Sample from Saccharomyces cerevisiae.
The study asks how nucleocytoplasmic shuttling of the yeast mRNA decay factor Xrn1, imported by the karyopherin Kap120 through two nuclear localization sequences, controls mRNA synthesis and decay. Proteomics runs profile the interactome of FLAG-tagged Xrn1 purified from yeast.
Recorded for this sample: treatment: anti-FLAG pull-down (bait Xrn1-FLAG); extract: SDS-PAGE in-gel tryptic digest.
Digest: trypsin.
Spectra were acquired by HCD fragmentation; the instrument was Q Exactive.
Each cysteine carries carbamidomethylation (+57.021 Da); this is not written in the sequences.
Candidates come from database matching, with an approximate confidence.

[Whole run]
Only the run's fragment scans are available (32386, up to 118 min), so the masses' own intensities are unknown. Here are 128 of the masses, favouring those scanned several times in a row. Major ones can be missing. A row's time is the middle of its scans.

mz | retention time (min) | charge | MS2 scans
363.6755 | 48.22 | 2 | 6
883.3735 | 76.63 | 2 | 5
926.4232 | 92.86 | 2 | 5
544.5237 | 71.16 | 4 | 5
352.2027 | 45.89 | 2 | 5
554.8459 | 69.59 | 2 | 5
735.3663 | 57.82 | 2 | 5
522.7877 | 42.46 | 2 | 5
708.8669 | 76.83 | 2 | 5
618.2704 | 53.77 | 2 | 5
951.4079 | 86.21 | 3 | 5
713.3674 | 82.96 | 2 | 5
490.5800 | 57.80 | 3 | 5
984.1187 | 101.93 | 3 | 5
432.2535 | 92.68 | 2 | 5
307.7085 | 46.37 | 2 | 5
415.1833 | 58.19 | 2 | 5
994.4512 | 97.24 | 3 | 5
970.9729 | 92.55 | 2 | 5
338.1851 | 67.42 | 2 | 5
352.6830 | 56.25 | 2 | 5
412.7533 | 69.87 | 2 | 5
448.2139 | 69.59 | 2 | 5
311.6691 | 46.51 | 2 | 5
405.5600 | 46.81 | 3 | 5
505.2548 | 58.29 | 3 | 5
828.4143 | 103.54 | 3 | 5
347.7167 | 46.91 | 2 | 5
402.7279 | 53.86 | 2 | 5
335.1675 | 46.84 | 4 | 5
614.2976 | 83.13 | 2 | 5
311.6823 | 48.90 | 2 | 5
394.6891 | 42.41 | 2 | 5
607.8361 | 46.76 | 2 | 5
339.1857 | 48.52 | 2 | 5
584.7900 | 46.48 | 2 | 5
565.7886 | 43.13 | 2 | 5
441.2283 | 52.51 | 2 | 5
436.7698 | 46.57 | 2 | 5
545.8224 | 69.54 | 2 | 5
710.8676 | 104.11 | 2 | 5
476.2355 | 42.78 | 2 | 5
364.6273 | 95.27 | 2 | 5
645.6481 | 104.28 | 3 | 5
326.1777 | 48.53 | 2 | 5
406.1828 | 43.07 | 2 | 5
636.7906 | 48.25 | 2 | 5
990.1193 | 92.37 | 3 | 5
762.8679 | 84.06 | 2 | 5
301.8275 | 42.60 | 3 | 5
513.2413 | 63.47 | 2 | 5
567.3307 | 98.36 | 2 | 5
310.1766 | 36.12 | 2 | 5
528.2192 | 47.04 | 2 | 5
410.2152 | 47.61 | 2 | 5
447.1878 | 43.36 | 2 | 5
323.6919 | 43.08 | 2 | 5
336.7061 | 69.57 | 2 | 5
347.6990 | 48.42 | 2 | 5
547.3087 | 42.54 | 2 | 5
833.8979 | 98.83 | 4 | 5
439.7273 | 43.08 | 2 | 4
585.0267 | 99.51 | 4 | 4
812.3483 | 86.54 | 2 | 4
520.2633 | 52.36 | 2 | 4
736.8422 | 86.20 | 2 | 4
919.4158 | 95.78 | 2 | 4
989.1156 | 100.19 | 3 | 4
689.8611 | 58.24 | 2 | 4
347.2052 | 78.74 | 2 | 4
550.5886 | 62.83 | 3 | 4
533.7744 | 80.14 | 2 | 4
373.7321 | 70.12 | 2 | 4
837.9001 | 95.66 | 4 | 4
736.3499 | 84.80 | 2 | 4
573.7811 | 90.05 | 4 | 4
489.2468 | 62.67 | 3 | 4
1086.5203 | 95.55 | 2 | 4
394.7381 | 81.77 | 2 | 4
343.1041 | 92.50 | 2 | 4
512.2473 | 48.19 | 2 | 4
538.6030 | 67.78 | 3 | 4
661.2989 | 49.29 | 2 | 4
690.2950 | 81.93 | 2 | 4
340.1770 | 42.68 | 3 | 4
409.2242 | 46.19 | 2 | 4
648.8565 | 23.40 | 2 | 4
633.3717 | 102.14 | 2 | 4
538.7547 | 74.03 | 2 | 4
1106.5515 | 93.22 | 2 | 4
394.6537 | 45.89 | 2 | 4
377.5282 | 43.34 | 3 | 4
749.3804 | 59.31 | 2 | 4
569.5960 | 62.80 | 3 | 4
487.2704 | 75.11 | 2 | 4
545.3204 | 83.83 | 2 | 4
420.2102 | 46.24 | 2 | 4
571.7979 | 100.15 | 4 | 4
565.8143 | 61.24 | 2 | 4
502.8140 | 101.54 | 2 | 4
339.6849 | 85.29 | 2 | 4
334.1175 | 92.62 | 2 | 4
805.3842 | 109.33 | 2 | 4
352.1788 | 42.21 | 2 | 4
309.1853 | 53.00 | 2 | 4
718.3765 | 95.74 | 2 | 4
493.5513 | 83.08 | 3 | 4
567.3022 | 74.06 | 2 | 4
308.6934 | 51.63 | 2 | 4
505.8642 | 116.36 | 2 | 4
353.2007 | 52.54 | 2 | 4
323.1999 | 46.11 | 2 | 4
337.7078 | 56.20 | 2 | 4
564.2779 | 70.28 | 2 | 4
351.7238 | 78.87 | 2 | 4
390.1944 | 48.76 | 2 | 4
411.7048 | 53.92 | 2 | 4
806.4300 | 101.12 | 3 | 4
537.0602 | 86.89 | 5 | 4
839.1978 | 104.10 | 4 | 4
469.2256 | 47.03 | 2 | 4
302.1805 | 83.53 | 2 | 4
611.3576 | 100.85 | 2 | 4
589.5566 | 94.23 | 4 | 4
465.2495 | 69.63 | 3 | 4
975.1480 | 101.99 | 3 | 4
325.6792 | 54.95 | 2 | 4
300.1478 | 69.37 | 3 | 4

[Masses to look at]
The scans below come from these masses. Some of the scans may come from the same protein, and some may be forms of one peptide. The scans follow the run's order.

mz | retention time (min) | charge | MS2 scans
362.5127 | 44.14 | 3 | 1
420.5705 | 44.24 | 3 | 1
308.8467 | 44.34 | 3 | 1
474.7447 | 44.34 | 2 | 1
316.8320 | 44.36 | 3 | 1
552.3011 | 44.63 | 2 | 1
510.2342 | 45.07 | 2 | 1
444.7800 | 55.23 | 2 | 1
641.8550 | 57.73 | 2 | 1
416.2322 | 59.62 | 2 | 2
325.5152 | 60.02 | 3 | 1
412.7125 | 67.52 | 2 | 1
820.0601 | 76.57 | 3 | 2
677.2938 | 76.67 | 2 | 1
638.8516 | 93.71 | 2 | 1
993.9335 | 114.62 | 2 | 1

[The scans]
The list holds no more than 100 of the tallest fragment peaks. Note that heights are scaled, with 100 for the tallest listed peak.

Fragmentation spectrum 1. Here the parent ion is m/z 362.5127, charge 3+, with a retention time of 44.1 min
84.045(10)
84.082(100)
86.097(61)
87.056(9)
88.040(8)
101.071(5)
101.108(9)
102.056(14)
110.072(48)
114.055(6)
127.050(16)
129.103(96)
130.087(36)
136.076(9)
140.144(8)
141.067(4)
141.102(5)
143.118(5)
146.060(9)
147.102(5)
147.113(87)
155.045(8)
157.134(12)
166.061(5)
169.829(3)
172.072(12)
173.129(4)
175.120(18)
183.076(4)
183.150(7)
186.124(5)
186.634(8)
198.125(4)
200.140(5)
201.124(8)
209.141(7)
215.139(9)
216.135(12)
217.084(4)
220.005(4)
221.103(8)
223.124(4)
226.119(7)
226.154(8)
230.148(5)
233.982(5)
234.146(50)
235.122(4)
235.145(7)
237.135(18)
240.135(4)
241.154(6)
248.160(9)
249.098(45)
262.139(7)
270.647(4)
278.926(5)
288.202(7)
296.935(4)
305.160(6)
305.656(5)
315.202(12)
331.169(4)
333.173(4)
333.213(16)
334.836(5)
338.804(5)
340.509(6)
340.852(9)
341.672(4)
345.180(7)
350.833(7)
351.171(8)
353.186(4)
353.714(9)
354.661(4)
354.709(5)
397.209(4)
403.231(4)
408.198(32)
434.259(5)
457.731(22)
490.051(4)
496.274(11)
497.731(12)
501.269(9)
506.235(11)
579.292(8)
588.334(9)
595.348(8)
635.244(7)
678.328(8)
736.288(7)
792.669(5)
Peak assignments: imm E-H2O at 84.05, imm K-NH3 at 84.08, imm N at 87.06, imm D at 88.04, imm K at 101.11, imm E at 102.06, imm H at 110.07, y1-H2O at 129.10, y1-NH3 at 130.09, y1 at 147.11, b2-NH3 at 155.05, b2 at 172.07, y2-H2O at 216.14, y2 at 234.15, y3-H2O at 315.20, y3 at 333.21, b4 at 408.20, y4 at 434.26, y8 2+ at 457.73, y9-NH3 2+ at 506.24, b6-NH3 at 635.24, y6 at 678.33, b7-NH3 at 736.29
Leading candidate: GNVHEDTVSK, 0.99
From: EH domain-containing and endocytosis protein 1 (EDE1, P34216)

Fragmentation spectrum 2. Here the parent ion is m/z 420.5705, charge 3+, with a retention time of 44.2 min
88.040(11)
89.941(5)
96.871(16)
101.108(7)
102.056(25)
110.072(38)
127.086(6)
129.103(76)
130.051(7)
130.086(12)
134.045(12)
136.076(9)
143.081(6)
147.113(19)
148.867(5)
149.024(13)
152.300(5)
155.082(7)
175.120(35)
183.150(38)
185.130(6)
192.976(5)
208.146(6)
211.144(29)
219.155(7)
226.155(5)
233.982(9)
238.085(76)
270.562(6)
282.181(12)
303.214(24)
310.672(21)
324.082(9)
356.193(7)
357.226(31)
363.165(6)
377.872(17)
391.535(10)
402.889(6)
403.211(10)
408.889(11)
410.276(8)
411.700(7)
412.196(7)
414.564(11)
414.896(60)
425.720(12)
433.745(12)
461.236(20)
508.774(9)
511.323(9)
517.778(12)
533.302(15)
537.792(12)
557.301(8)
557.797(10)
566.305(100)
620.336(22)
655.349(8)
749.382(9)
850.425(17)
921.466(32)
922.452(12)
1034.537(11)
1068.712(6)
Peak assignments: a1 at 101.11, imm E at 102.06, y1 at 175.12, int(PL-CO) at 183.15, int(LA) at 185.13, b2-H2O at 208.15, int(PL) at 211.14, b2 at 226.16, int(PLA) at 282.18, y2 at 303.21, y5 2+ at 310.67, y10 3+ at 377.87, b4 at 410.28, precursor-H2O 3+ at 414.56, precursor-NH3 3+ at 414.90, y7 2+ at 425.72, y8 2+ at 461.24, y9-H2O 2+ at 508.77, b5 at 511.32, y9 2+ at 517.78, y4 at 533.30, y10-H2O 2+ at 557.30, y10-NH3 2+ at 557.80, y10 2+ at 566.31, y5 at 620.34, y6 at 749.38, y7 at 850.43, y8 at 921.47, y9 at 1034.54
Leading candidate: KPLATESTEKR, 0.99
From: Increased sodium tolerance protein 2 (IST2, P38250)

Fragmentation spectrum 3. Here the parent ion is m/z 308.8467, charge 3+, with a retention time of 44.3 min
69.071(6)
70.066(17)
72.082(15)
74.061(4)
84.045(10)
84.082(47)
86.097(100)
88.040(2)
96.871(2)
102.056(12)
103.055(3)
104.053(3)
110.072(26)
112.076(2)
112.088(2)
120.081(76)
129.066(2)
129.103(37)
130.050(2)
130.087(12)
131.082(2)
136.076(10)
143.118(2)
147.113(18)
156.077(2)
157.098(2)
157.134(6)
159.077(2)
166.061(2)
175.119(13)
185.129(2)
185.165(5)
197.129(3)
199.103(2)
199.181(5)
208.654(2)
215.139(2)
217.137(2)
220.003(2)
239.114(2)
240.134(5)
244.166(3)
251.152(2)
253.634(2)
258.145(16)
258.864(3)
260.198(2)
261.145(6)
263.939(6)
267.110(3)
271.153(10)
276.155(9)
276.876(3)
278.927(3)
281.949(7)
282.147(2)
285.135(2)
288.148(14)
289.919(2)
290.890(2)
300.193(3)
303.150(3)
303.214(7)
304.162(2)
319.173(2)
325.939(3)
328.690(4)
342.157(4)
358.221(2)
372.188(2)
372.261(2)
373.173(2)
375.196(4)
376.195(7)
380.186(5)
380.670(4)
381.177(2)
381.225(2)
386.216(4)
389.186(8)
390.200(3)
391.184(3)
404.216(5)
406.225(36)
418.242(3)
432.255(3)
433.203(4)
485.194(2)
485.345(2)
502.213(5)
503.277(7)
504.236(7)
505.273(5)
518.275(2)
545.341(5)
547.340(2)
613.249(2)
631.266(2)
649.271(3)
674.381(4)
Peak assignments: y1 2+ at 74.06, imm E-H2O at 84.05, imm K-NH3 at 84.08, imm L/I at 86.10, imm E at 102.06, imm H at 110.07, imm R-NH3 at 112.09, y1-H2O at 129.10, y1-NH3 at 130.09, y1 at 147.11, b2 at 251.15, y2-H2O at 258.15, y6 3+ at 271.15, y2 at 276.16, y5-H2O 2+ at 328.69, b3 at 380.19, y6 2+ at 406.23, y3 at 432.26, y4 at 545.34, y5 at 674.38
Leading candidate: LHELREK, 0.98
From: Proteasome subunit beta type-5 (PRE2, P30656)

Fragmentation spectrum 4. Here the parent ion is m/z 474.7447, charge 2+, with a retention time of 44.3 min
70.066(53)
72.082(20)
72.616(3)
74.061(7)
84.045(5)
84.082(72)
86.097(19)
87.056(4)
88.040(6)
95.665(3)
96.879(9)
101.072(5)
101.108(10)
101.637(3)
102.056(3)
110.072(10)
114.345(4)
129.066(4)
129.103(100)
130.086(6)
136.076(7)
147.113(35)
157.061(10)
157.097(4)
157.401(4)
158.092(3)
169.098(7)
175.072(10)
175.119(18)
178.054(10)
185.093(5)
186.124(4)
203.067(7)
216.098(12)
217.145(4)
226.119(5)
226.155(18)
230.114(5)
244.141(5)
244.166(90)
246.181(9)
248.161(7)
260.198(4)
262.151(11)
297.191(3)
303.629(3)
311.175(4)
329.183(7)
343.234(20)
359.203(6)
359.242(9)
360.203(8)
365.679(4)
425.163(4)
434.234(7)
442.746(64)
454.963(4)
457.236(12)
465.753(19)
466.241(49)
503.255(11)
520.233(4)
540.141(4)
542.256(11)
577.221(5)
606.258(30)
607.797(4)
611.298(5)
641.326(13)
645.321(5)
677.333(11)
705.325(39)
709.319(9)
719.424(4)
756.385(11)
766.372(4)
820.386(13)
Peak assignments: imm P at 70.07, imm V at 72.08, imm K-NH3 at 84.08, imm D at 88.04, a1 at 101.11, y1-H2O at 129.10, y1-NH3 at 130.09, y1 at 147.11, b2-NH3 at 169.10, b2 at 186.12, y2-H2O at 226.16, y2 at 244.17, b6 2+ at 303.63, y3 at 343.23, precursor-CH4SO 2+ at 442.75, b6-CH4SO at 542.26, b6 at 606.26, b7-CH4SO at 641.33, a7 at 677.33, b7 at 705.33, y8-CH4SO at 756.39, y8 at 820.39
Leading candidate: KGSM(ox)ADVPK, 0.99
From: Hexokinase-2 (HXK2, P04807) (or a close relative)

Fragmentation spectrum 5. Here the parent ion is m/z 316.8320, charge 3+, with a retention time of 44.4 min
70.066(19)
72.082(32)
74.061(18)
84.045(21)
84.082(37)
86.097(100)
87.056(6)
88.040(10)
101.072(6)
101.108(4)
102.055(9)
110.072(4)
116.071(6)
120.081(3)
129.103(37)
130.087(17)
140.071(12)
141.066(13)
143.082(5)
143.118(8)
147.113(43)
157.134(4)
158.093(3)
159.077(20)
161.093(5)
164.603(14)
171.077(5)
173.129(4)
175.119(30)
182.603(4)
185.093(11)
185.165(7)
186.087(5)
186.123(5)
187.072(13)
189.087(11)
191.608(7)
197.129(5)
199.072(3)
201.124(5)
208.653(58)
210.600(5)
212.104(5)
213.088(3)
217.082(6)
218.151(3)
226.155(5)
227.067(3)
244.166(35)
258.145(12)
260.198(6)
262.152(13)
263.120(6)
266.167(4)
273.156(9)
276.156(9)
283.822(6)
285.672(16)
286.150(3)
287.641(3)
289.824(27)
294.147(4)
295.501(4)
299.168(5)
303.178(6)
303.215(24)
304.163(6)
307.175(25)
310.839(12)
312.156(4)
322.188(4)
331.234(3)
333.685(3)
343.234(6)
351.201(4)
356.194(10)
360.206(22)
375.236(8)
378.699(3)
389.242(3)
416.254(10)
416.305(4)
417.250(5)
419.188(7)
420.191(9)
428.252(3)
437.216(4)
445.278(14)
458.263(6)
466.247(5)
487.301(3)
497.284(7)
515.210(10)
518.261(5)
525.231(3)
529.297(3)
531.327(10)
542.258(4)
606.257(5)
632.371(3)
The same neutral mass as scan 4, at another charge and at about the same time. The peaks in common include scan 4's b2, b6, y1, y2 and y3.
Peak assignments: imm P at 70.07, imm V at 72.08, y1 2+ at 74.06, imm K-NH3 at 84.08, imm D at 88.04, a1 at 101.11, y1-H2O at 129.10, y1-NH3 at 130.09, y1 at 147.11, b2 at 186.12, b4 2+ at 210.60, y2-H2O at 226.16, y2 at 244.17, b3 at 273.16, precursor-CH4SO 3+ at 295.50, int(DVP) at 312.16, y3 at 343.23, b4-CH4SO at 356.19, b4 at 420.19, y4 at 458.26, y5 at 529.30, b6-CH4SO at 542.26, b6 at 606.26
Leading candidate: KGSM(ox)ADVPK, 0.99
From: Hexokinase-2 (HXK2, P04807) (or a close relative)

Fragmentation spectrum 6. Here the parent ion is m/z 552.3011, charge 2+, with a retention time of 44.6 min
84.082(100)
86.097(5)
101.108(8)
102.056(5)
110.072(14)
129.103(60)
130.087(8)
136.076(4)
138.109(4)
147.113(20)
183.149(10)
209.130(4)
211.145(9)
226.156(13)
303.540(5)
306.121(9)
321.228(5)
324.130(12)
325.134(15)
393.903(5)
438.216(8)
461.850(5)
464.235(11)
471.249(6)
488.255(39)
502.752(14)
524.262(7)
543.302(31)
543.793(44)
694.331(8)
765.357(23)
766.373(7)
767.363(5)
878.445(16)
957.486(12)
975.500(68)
Against scan 2, the neutral mass is about 156.10 Da lighter. Shared peaks include scan 2's b2. Moved by the same mass: that scan's y2 to 147.11 (y1 here), y5 to 464.24 (y4 here), y7 to 694.33 (y6 here), y8 to 765.36 (y7 here), y9 to 878.45 (y8 here).
Peak assignments: imm K-NH3 at 84.08, imm L/I at 86.10, a1 at 101.11, imm E at 102.06, y1-H2O at 129.10, y1-NH3 at 130.09, y1 at 147.11, int(PL-CO) at 183.15, b2-NH3 at 209.13, int(PL) at 211.15, b2 at 226.16, b3-H2O at 321.23, y4 at 464.24, y9 2+ at 488.26, precursor-H2O 2+ at 543.30, precursor-NH3 2+ at 543.79, y6 at 694.33, y7 at 765.36, y8 at 878.45, b9 at 957.49, y9 at 975.50
Leading candidate: KPLATESTEK, 0.99
From: Increased sodium tolerance protein 2 (IST2, P38250)

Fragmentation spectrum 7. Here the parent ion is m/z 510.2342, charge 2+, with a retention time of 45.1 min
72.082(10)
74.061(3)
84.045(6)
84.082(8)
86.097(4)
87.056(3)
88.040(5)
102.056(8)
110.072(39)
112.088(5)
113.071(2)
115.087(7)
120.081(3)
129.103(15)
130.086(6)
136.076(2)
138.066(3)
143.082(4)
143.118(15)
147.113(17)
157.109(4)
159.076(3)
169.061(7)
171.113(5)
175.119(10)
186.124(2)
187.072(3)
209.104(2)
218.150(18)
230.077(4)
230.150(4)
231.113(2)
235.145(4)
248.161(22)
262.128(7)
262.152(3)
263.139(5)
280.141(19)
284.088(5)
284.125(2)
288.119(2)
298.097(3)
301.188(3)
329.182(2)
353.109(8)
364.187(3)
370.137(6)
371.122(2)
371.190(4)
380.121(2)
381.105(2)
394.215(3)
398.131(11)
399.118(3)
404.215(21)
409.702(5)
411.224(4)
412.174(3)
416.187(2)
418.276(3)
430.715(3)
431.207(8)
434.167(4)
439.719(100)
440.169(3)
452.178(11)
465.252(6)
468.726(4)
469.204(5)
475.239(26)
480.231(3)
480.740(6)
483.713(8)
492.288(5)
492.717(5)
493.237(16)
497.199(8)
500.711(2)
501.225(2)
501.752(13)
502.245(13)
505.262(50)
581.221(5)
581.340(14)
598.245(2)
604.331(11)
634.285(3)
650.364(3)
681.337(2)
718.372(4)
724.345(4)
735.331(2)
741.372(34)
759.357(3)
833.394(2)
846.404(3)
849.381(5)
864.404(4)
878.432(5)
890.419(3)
Peak assignments: imm V at 72.08, imm T at 74.06, imm E-H2O at 84.05, imm K-NH3 at 84.08, imm N at 87.06, imm D at 88.04, a1 at 102.06, y1-H2O at 129.10, y1-NH3 at 130.09, y1 at 147.11, a2 at 159.08, b2-H2O at 169.06, b2 at 187.07, y2 at 218.15, b3-H2O at 284.09, int(TGE) at 288.12, y3-H2O at 329.18, b4-H2O at 398.13, b4-NH3 at 399.12, y4 at 404.22, b5-H2O at 497.20, y5 at 505.26, b6-H2O at 598.25, y6 at 604.33, y7 at 718.37, y8 at 833.39, y9 at 890.42
Leading candidate: EGDNVTGEAK, 0.99
From: RNA-binding protein SRO9 (SRO9, P25567)
Looks chimeric with: AVNTGM(ox)EPGK/2 at m/z 510.25, with b2 at 171.11, y3 at 301.19, y6 at 634.29, y7 at 735.33, y8 at 849.38

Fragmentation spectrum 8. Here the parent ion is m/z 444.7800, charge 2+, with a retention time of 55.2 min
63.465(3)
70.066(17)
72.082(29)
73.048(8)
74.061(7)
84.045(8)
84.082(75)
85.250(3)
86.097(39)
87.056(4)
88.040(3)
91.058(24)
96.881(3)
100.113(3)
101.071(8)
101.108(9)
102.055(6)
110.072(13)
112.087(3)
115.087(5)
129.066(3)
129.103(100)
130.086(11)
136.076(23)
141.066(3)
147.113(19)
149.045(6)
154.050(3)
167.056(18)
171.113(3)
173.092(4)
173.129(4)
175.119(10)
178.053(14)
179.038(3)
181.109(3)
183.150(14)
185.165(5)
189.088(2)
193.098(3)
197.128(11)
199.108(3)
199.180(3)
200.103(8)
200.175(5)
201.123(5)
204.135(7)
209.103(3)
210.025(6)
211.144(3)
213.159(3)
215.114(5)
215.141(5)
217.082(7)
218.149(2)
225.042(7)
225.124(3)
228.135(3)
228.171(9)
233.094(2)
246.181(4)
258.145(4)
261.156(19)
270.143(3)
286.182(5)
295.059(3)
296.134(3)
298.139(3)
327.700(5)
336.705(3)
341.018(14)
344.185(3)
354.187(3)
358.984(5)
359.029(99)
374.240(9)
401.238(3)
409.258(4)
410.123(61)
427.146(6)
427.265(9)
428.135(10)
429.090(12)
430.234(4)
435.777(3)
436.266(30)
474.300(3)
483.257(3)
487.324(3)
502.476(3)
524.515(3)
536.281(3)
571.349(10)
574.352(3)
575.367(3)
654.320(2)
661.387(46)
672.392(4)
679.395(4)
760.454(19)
Peak assignments: imm V at 72.08, imm K-NH3 at 84.08, imm L/I at 86.10, a1 at 101.11, y1-H2O at 129.10, y1-NH3 at 130.09, y1 at 147.11, a2 at 200.18, y2 at 204.14, b2-NH3 at 211.14, int(IGG) at 228.14, b2 at 228.17, y3 at 261.16, y4 at 374.24, int(SSII) at 401.24, precursor-H2O 2+ at 435.78, precursor-NH3 2+ at 436.27, y5 at 487.32, y6 at 574.35, y7 at 661.39, y8 at 760.45
Leading candidate: KVSSIIGGK, 0.99
From: Alanine--tRNA ligase, mitochondrial (ALA1, P40825)

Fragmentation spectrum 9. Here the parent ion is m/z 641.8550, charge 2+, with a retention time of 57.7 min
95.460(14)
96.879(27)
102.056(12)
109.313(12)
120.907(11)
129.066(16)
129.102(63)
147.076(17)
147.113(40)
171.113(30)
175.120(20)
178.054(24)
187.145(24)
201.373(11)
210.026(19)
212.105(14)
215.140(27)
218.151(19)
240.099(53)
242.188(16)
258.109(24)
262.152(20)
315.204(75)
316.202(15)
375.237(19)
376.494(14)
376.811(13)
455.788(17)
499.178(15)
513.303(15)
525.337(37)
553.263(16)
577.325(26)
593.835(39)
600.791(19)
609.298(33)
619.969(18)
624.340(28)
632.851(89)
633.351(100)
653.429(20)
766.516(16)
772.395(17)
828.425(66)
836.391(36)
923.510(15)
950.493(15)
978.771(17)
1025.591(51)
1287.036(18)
Peak assignments: a1 at 102.06, y1-H2O at 129.10, y1 at 147.11, y2 at 218.15, b2-H2O at 240.10, int(LK) at 242.19, b2 at 258.11, y3 at 315.20, y9 2+ at 455.79, b5-H2O at 499.18, y10 2+ at 513.30, y5 at 525.34, y11 2+ at 577.33, precursor-H2O 2+ at 632.85, precursor-NH3 2+ at 633.35, y6 at 653.43, y7 at 766.52, b9-H2O at 950.49, y10 at 1025.59
Leading candidate: EQDGSLKPLPAK, 0.99
From: Alanine--tRNA ligase, mitochondrial (ALA1, P40825)

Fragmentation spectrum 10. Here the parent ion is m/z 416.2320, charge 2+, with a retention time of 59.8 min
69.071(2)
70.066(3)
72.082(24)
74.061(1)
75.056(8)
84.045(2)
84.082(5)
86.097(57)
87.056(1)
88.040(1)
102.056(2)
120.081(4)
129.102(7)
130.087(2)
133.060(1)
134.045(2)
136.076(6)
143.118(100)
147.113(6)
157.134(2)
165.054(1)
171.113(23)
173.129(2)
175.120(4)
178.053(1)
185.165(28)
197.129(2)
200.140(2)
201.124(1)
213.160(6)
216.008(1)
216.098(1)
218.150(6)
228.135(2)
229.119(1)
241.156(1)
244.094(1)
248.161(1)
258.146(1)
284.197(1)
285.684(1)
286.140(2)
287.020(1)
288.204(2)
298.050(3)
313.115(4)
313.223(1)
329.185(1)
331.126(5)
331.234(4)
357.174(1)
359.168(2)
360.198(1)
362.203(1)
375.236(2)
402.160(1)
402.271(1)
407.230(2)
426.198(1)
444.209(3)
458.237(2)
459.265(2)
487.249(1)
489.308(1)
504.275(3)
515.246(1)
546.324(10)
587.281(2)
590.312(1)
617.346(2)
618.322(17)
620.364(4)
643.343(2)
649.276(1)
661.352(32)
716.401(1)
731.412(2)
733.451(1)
Peak assignments: imm K-NH3 at 84.08, imm L/I at 86.10, imm D at 88.04, y1-H2O at 129.10, y1-NH3 at 130.09, a2 at 143.12, y1 at 147.11, b2 at 171.11, y2-H2O at 200.14, y2-NH3 at 201.12, int(GSA) at 216.10, y2 at 218.15, int(ID) at 229.12, a3 at 258.15, b3 at 286.14, y3-H2O at 313.22, int(GSAL) at 329.19, int(DGSA) at 331.13, y3 at 331.23, y4 at 402.27, precursor-H2O 2+ at 407.23, y5 at 489.31, y6 at 546.32, y7-H2O at 643.34, y7 at 661.35
Leading candidate: GIDGSALAK, 0.99
From: Alanine--tRNA ligase, mitochondrial (ALA1, P40825)

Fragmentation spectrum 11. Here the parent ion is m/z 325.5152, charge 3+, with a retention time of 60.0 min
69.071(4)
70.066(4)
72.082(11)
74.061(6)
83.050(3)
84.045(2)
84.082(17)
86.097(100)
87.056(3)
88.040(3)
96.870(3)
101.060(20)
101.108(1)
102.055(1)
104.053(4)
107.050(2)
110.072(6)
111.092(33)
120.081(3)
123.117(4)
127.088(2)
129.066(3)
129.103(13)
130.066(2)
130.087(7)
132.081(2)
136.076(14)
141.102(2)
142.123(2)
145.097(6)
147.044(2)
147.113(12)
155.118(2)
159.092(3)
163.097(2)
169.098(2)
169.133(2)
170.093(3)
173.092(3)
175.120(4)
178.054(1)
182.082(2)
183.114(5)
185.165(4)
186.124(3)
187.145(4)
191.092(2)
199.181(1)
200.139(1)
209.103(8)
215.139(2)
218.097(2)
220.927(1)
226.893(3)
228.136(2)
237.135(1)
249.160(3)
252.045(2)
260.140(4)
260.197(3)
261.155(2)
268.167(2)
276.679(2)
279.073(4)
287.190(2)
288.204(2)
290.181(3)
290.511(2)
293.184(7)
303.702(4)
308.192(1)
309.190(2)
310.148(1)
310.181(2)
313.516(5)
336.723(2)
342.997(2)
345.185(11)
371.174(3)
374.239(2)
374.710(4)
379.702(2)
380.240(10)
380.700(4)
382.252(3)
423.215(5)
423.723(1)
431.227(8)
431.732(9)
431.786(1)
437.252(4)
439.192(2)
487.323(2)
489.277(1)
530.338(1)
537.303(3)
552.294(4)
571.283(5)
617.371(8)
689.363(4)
Peak assignments: y1 2+ at 74.06, imm E-H2O at 84.05, imm K-NH3 at 84.08, imm L/I at 86.10, imm K at 101.11, imm E at 102.06, imm H at 110.07, y1-H2O at 129.10, y1-NH3 at 130.09, imm Y at 136.08, y1 at 147.11, a2 at 187.15, b2 at 215.14, b3-H2O at 268.17, y5 2+ at 345.19, y6 2+ at 380.70, y7 2+ at 431.23, y7 2+ M+1 at 431.73, int(TAHE) at 439.19, y5 at 689.36
Leading candidate: ITAHELYK, 0.99
From: 25S rRNA (cytosine(2278)-C(5))-methyltransferase (RCM1, P53972)

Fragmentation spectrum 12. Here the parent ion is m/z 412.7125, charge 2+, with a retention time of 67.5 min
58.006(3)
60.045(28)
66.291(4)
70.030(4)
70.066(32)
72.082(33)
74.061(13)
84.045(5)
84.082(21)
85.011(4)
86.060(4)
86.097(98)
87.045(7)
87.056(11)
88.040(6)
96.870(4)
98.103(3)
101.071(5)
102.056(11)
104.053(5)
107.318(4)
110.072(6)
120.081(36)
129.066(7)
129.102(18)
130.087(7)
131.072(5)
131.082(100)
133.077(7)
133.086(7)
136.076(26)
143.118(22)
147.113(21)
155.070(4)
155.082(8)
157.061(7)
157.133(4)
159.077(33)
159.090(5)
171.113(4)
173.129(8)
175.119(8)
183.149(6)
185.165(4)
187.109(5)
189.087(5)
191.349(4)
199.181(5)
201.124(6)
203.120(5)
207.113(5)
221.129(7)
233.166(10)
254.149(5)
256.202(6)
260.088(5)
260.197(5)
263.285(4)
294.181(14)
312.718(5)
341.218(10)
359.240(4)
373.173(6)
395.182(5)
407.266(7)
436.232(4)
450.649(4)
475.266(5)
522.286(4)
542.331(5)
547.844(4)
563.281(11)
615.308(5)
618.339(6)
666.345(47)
Peak assignments: a1 at 60.05, imm K-NH3 at 84.08, imm L/I at 86.10, imm D at 88.04, int(AG-CO) at 101.07, imm F at 120.08, int(AG) at 129.07, y1-H2O at 129.10, y1-NH3 at 130.09, a2 at 131.08, y1 at 147.11, b2 at 159.08, int(GSD) at 260.09, y2 at 294.18, int(GSDI) at 373.17, y3 at 407.27, y4 at 522.29, y6 at 666.35
Leading candidate: SAGSDIFK, 0.99
From: ATP-dependent rRNA helicase SPB4 (SPB4, P25808)

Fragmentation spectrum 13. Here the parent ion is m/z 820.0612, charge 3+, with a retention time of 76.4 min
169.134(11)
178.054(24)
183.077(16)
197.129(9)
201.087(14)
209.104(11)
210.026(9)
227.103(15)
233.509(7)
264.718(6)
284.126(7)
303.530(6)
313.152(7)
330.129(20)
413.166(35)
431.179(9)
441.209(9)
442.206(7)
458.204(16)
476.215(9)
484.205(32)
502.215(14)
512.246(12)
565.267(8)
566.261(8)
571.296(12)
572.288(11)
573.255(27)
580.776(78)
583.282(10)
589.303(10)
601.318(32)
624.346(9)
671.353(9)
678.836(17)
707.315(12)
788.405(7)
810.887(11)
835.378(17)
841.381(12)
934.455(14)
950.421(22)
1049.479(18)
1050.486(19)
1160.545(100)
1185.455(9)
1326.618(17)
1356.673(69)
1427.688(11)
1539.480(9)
Peak assignments: int(PV-CO) at 169.13, b2-H2O at 183.08, int(PV) at 197.13, b2 at 201.09, int(PE) at 227.10, b3 at 330.13, b4-H2O at 413.17, b4 at 431.18, b5-H2O at 484.21, b5 at 502.22, b6 at 573.26, y10 2+ at 580.78, y12 2+ at 678.84, y6 at 707.32, y7 at 835.38, b9-H2O at 841.38, y8 at 934.46, y10 at 1160.55, y12 at 1356.67, y13 at 1427.69
Leading candidate: (ac)-SAETAAANTATAPVPEVQEQESSK, 0.90
From: RNA-binding protein SRO9 (SRO9, P25567)
Looks chimeric with: GPGTYIVSM(ox)DPEVEK/2 at m/z 819.39, with b4 at 313.15, b5 at 476.22, b6 at 589.30, y5 at 601.32, y8 at 950.42, y9 at 1049.48

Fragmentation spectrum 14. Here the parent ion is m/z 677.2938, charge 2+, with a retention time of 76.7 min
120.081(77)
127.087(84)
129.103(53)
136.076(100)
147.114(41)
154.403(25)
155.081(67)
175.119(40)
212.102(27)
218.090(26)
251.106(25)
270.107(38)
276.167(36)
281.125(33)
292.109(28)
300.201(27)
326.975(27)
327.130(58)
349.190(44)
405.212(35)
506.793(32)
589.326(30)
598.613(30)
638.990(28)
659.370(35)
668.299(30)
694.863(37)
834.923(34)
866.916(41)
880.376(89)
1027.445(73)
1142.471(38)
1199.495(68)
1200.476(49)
Peak assignments: imm F at 120.08, a2 at 127.09, b2 at 155.08, y1 at 175.12, b3 at 212.10, int(PGD) at 270.11, y2 at 276.17, b4 at 327.13, y3 at 405.21, y7 at 880.38, y8 at 1027.45, y9 at 1142.47, y10 at 1199.50
Leading candidate: GPGDFSCDLETR, 0.99
From: Probable ATP-dependent permease (ADP1, P25371)

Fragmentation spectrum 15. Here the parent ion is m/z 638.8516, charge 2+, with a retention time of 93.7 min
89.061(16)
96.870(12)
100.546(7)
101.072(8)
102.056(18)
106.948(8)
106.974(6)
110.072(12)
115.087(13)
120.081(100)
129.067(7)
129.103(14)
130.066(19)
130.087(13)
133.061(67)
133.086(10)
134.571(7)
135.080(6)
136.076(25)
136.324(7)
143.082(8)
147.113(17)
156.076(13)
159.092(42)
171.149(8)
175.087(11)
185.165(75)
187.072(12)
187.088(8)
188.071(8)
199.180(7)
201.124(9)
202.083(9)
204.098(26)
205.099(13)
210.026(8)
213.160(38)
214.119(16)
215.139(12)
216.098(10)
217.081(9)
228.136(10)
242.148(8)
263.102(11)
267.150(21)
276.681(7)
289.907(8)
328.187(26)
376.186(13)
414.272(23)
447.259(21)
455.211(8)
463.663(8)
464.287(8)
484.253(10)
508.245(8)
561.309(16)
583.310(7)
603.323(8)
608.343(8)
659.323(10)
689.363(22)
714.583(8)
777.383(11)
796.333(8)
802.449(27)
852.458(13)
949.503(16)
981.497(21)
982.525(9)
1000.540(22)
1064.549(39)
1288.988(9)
Peak assignments: imm Q at 101.07, imm F at 120.08, y1-H2O at 129.10, y1-NH3 at 130.09, y1 at 147.11, a2 at 185.17, b2 at 213.16, b3 at 328.19, int(LDF) at 376.19, y4 at 414.27, y5 at 561.31, y6 at 689.36, y7 at 802.45, y9 at 1064.55
Leading candidate: VLDFLQM(ox)PAVK, 0.99
From: ATP-dependent rRNA helicase SPB4 (SPB4, P25808)

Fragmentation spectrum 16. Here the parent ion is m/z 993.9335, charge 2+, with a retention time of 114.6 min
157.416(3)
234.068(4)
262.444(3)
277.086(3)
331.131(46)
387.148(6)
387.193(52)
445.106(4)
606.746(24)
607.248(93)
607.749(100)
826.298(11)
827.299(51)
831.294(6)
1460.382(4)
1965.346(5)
Peak assignments: no ion series assigned
Leading candidate: no reliable match

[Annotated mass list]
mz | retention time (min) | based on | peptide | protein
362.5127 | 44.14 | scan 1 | GNVHEDTVSK | EDE1
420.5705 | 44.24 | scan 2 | KPLATESTEKR | IST2
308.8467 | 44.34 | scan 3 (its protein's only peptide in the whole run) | LHELREK | PRE2 (rests on one peptide)
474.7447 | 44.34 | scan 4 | KGSM(ox)ADVPK | HXK2 (or a close relative)
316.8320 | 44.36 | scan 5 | KGSM(ox)ADVPK | HXK2 (or a close relative)
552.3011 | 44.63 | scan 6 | KPLATESTEK | IST2
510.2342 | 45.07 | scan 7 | EGDNVTGEAK | SRO9
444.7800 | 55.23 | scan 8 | KVSSIIGGK | ALA1
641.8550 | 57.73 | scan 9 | EQDGSLKPLPAK | ALA1
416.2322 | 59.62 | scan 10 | GIDGSALAK | ALA1
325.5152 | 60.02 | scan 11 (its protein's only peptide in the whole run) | ITAHELYK | RCM1 (rests on one peptide)
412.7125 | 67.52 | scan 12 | SAGSDIFK | SPB4
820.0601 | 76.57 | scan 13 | (ac)-SAETAAANTATAPVPEVQEQESSK | SRO9
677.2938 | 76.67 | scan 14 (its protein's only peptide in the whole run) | GPGDFSCDLETR | ADP1 (rests on one peptide)
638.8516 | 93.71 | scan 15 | VLDFLQM(ox)PAVK | SPB4
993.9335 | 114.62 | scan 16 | unknown | -

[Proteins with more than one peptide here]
- Scans 2 and 6: 2 peptides of Increased sodium tolerance protein 2 (IST2, P38250). These scans cover residues 708-718 of its 946 residues.
- Scans 7 and 13: 2 peptides of RNA-binding protein SRO9 (SRO9, P25567). These scans cover residues 2-25 and 343-352 of its 434 residues.
- Scans 8, 9 and 10: 3 peptides of Alanine--tRNA ligase, mitochondrial (ALA1, P40825). These scans cover residues 254-265 and 931-948 of its 983 residues.
- Scans 12 and 15: 2 peptides of ATP-dependent rRNA helicase SPB4 (SPB4, P25808). These scans cover residues 152-162 and 208-215 of its 606 residues.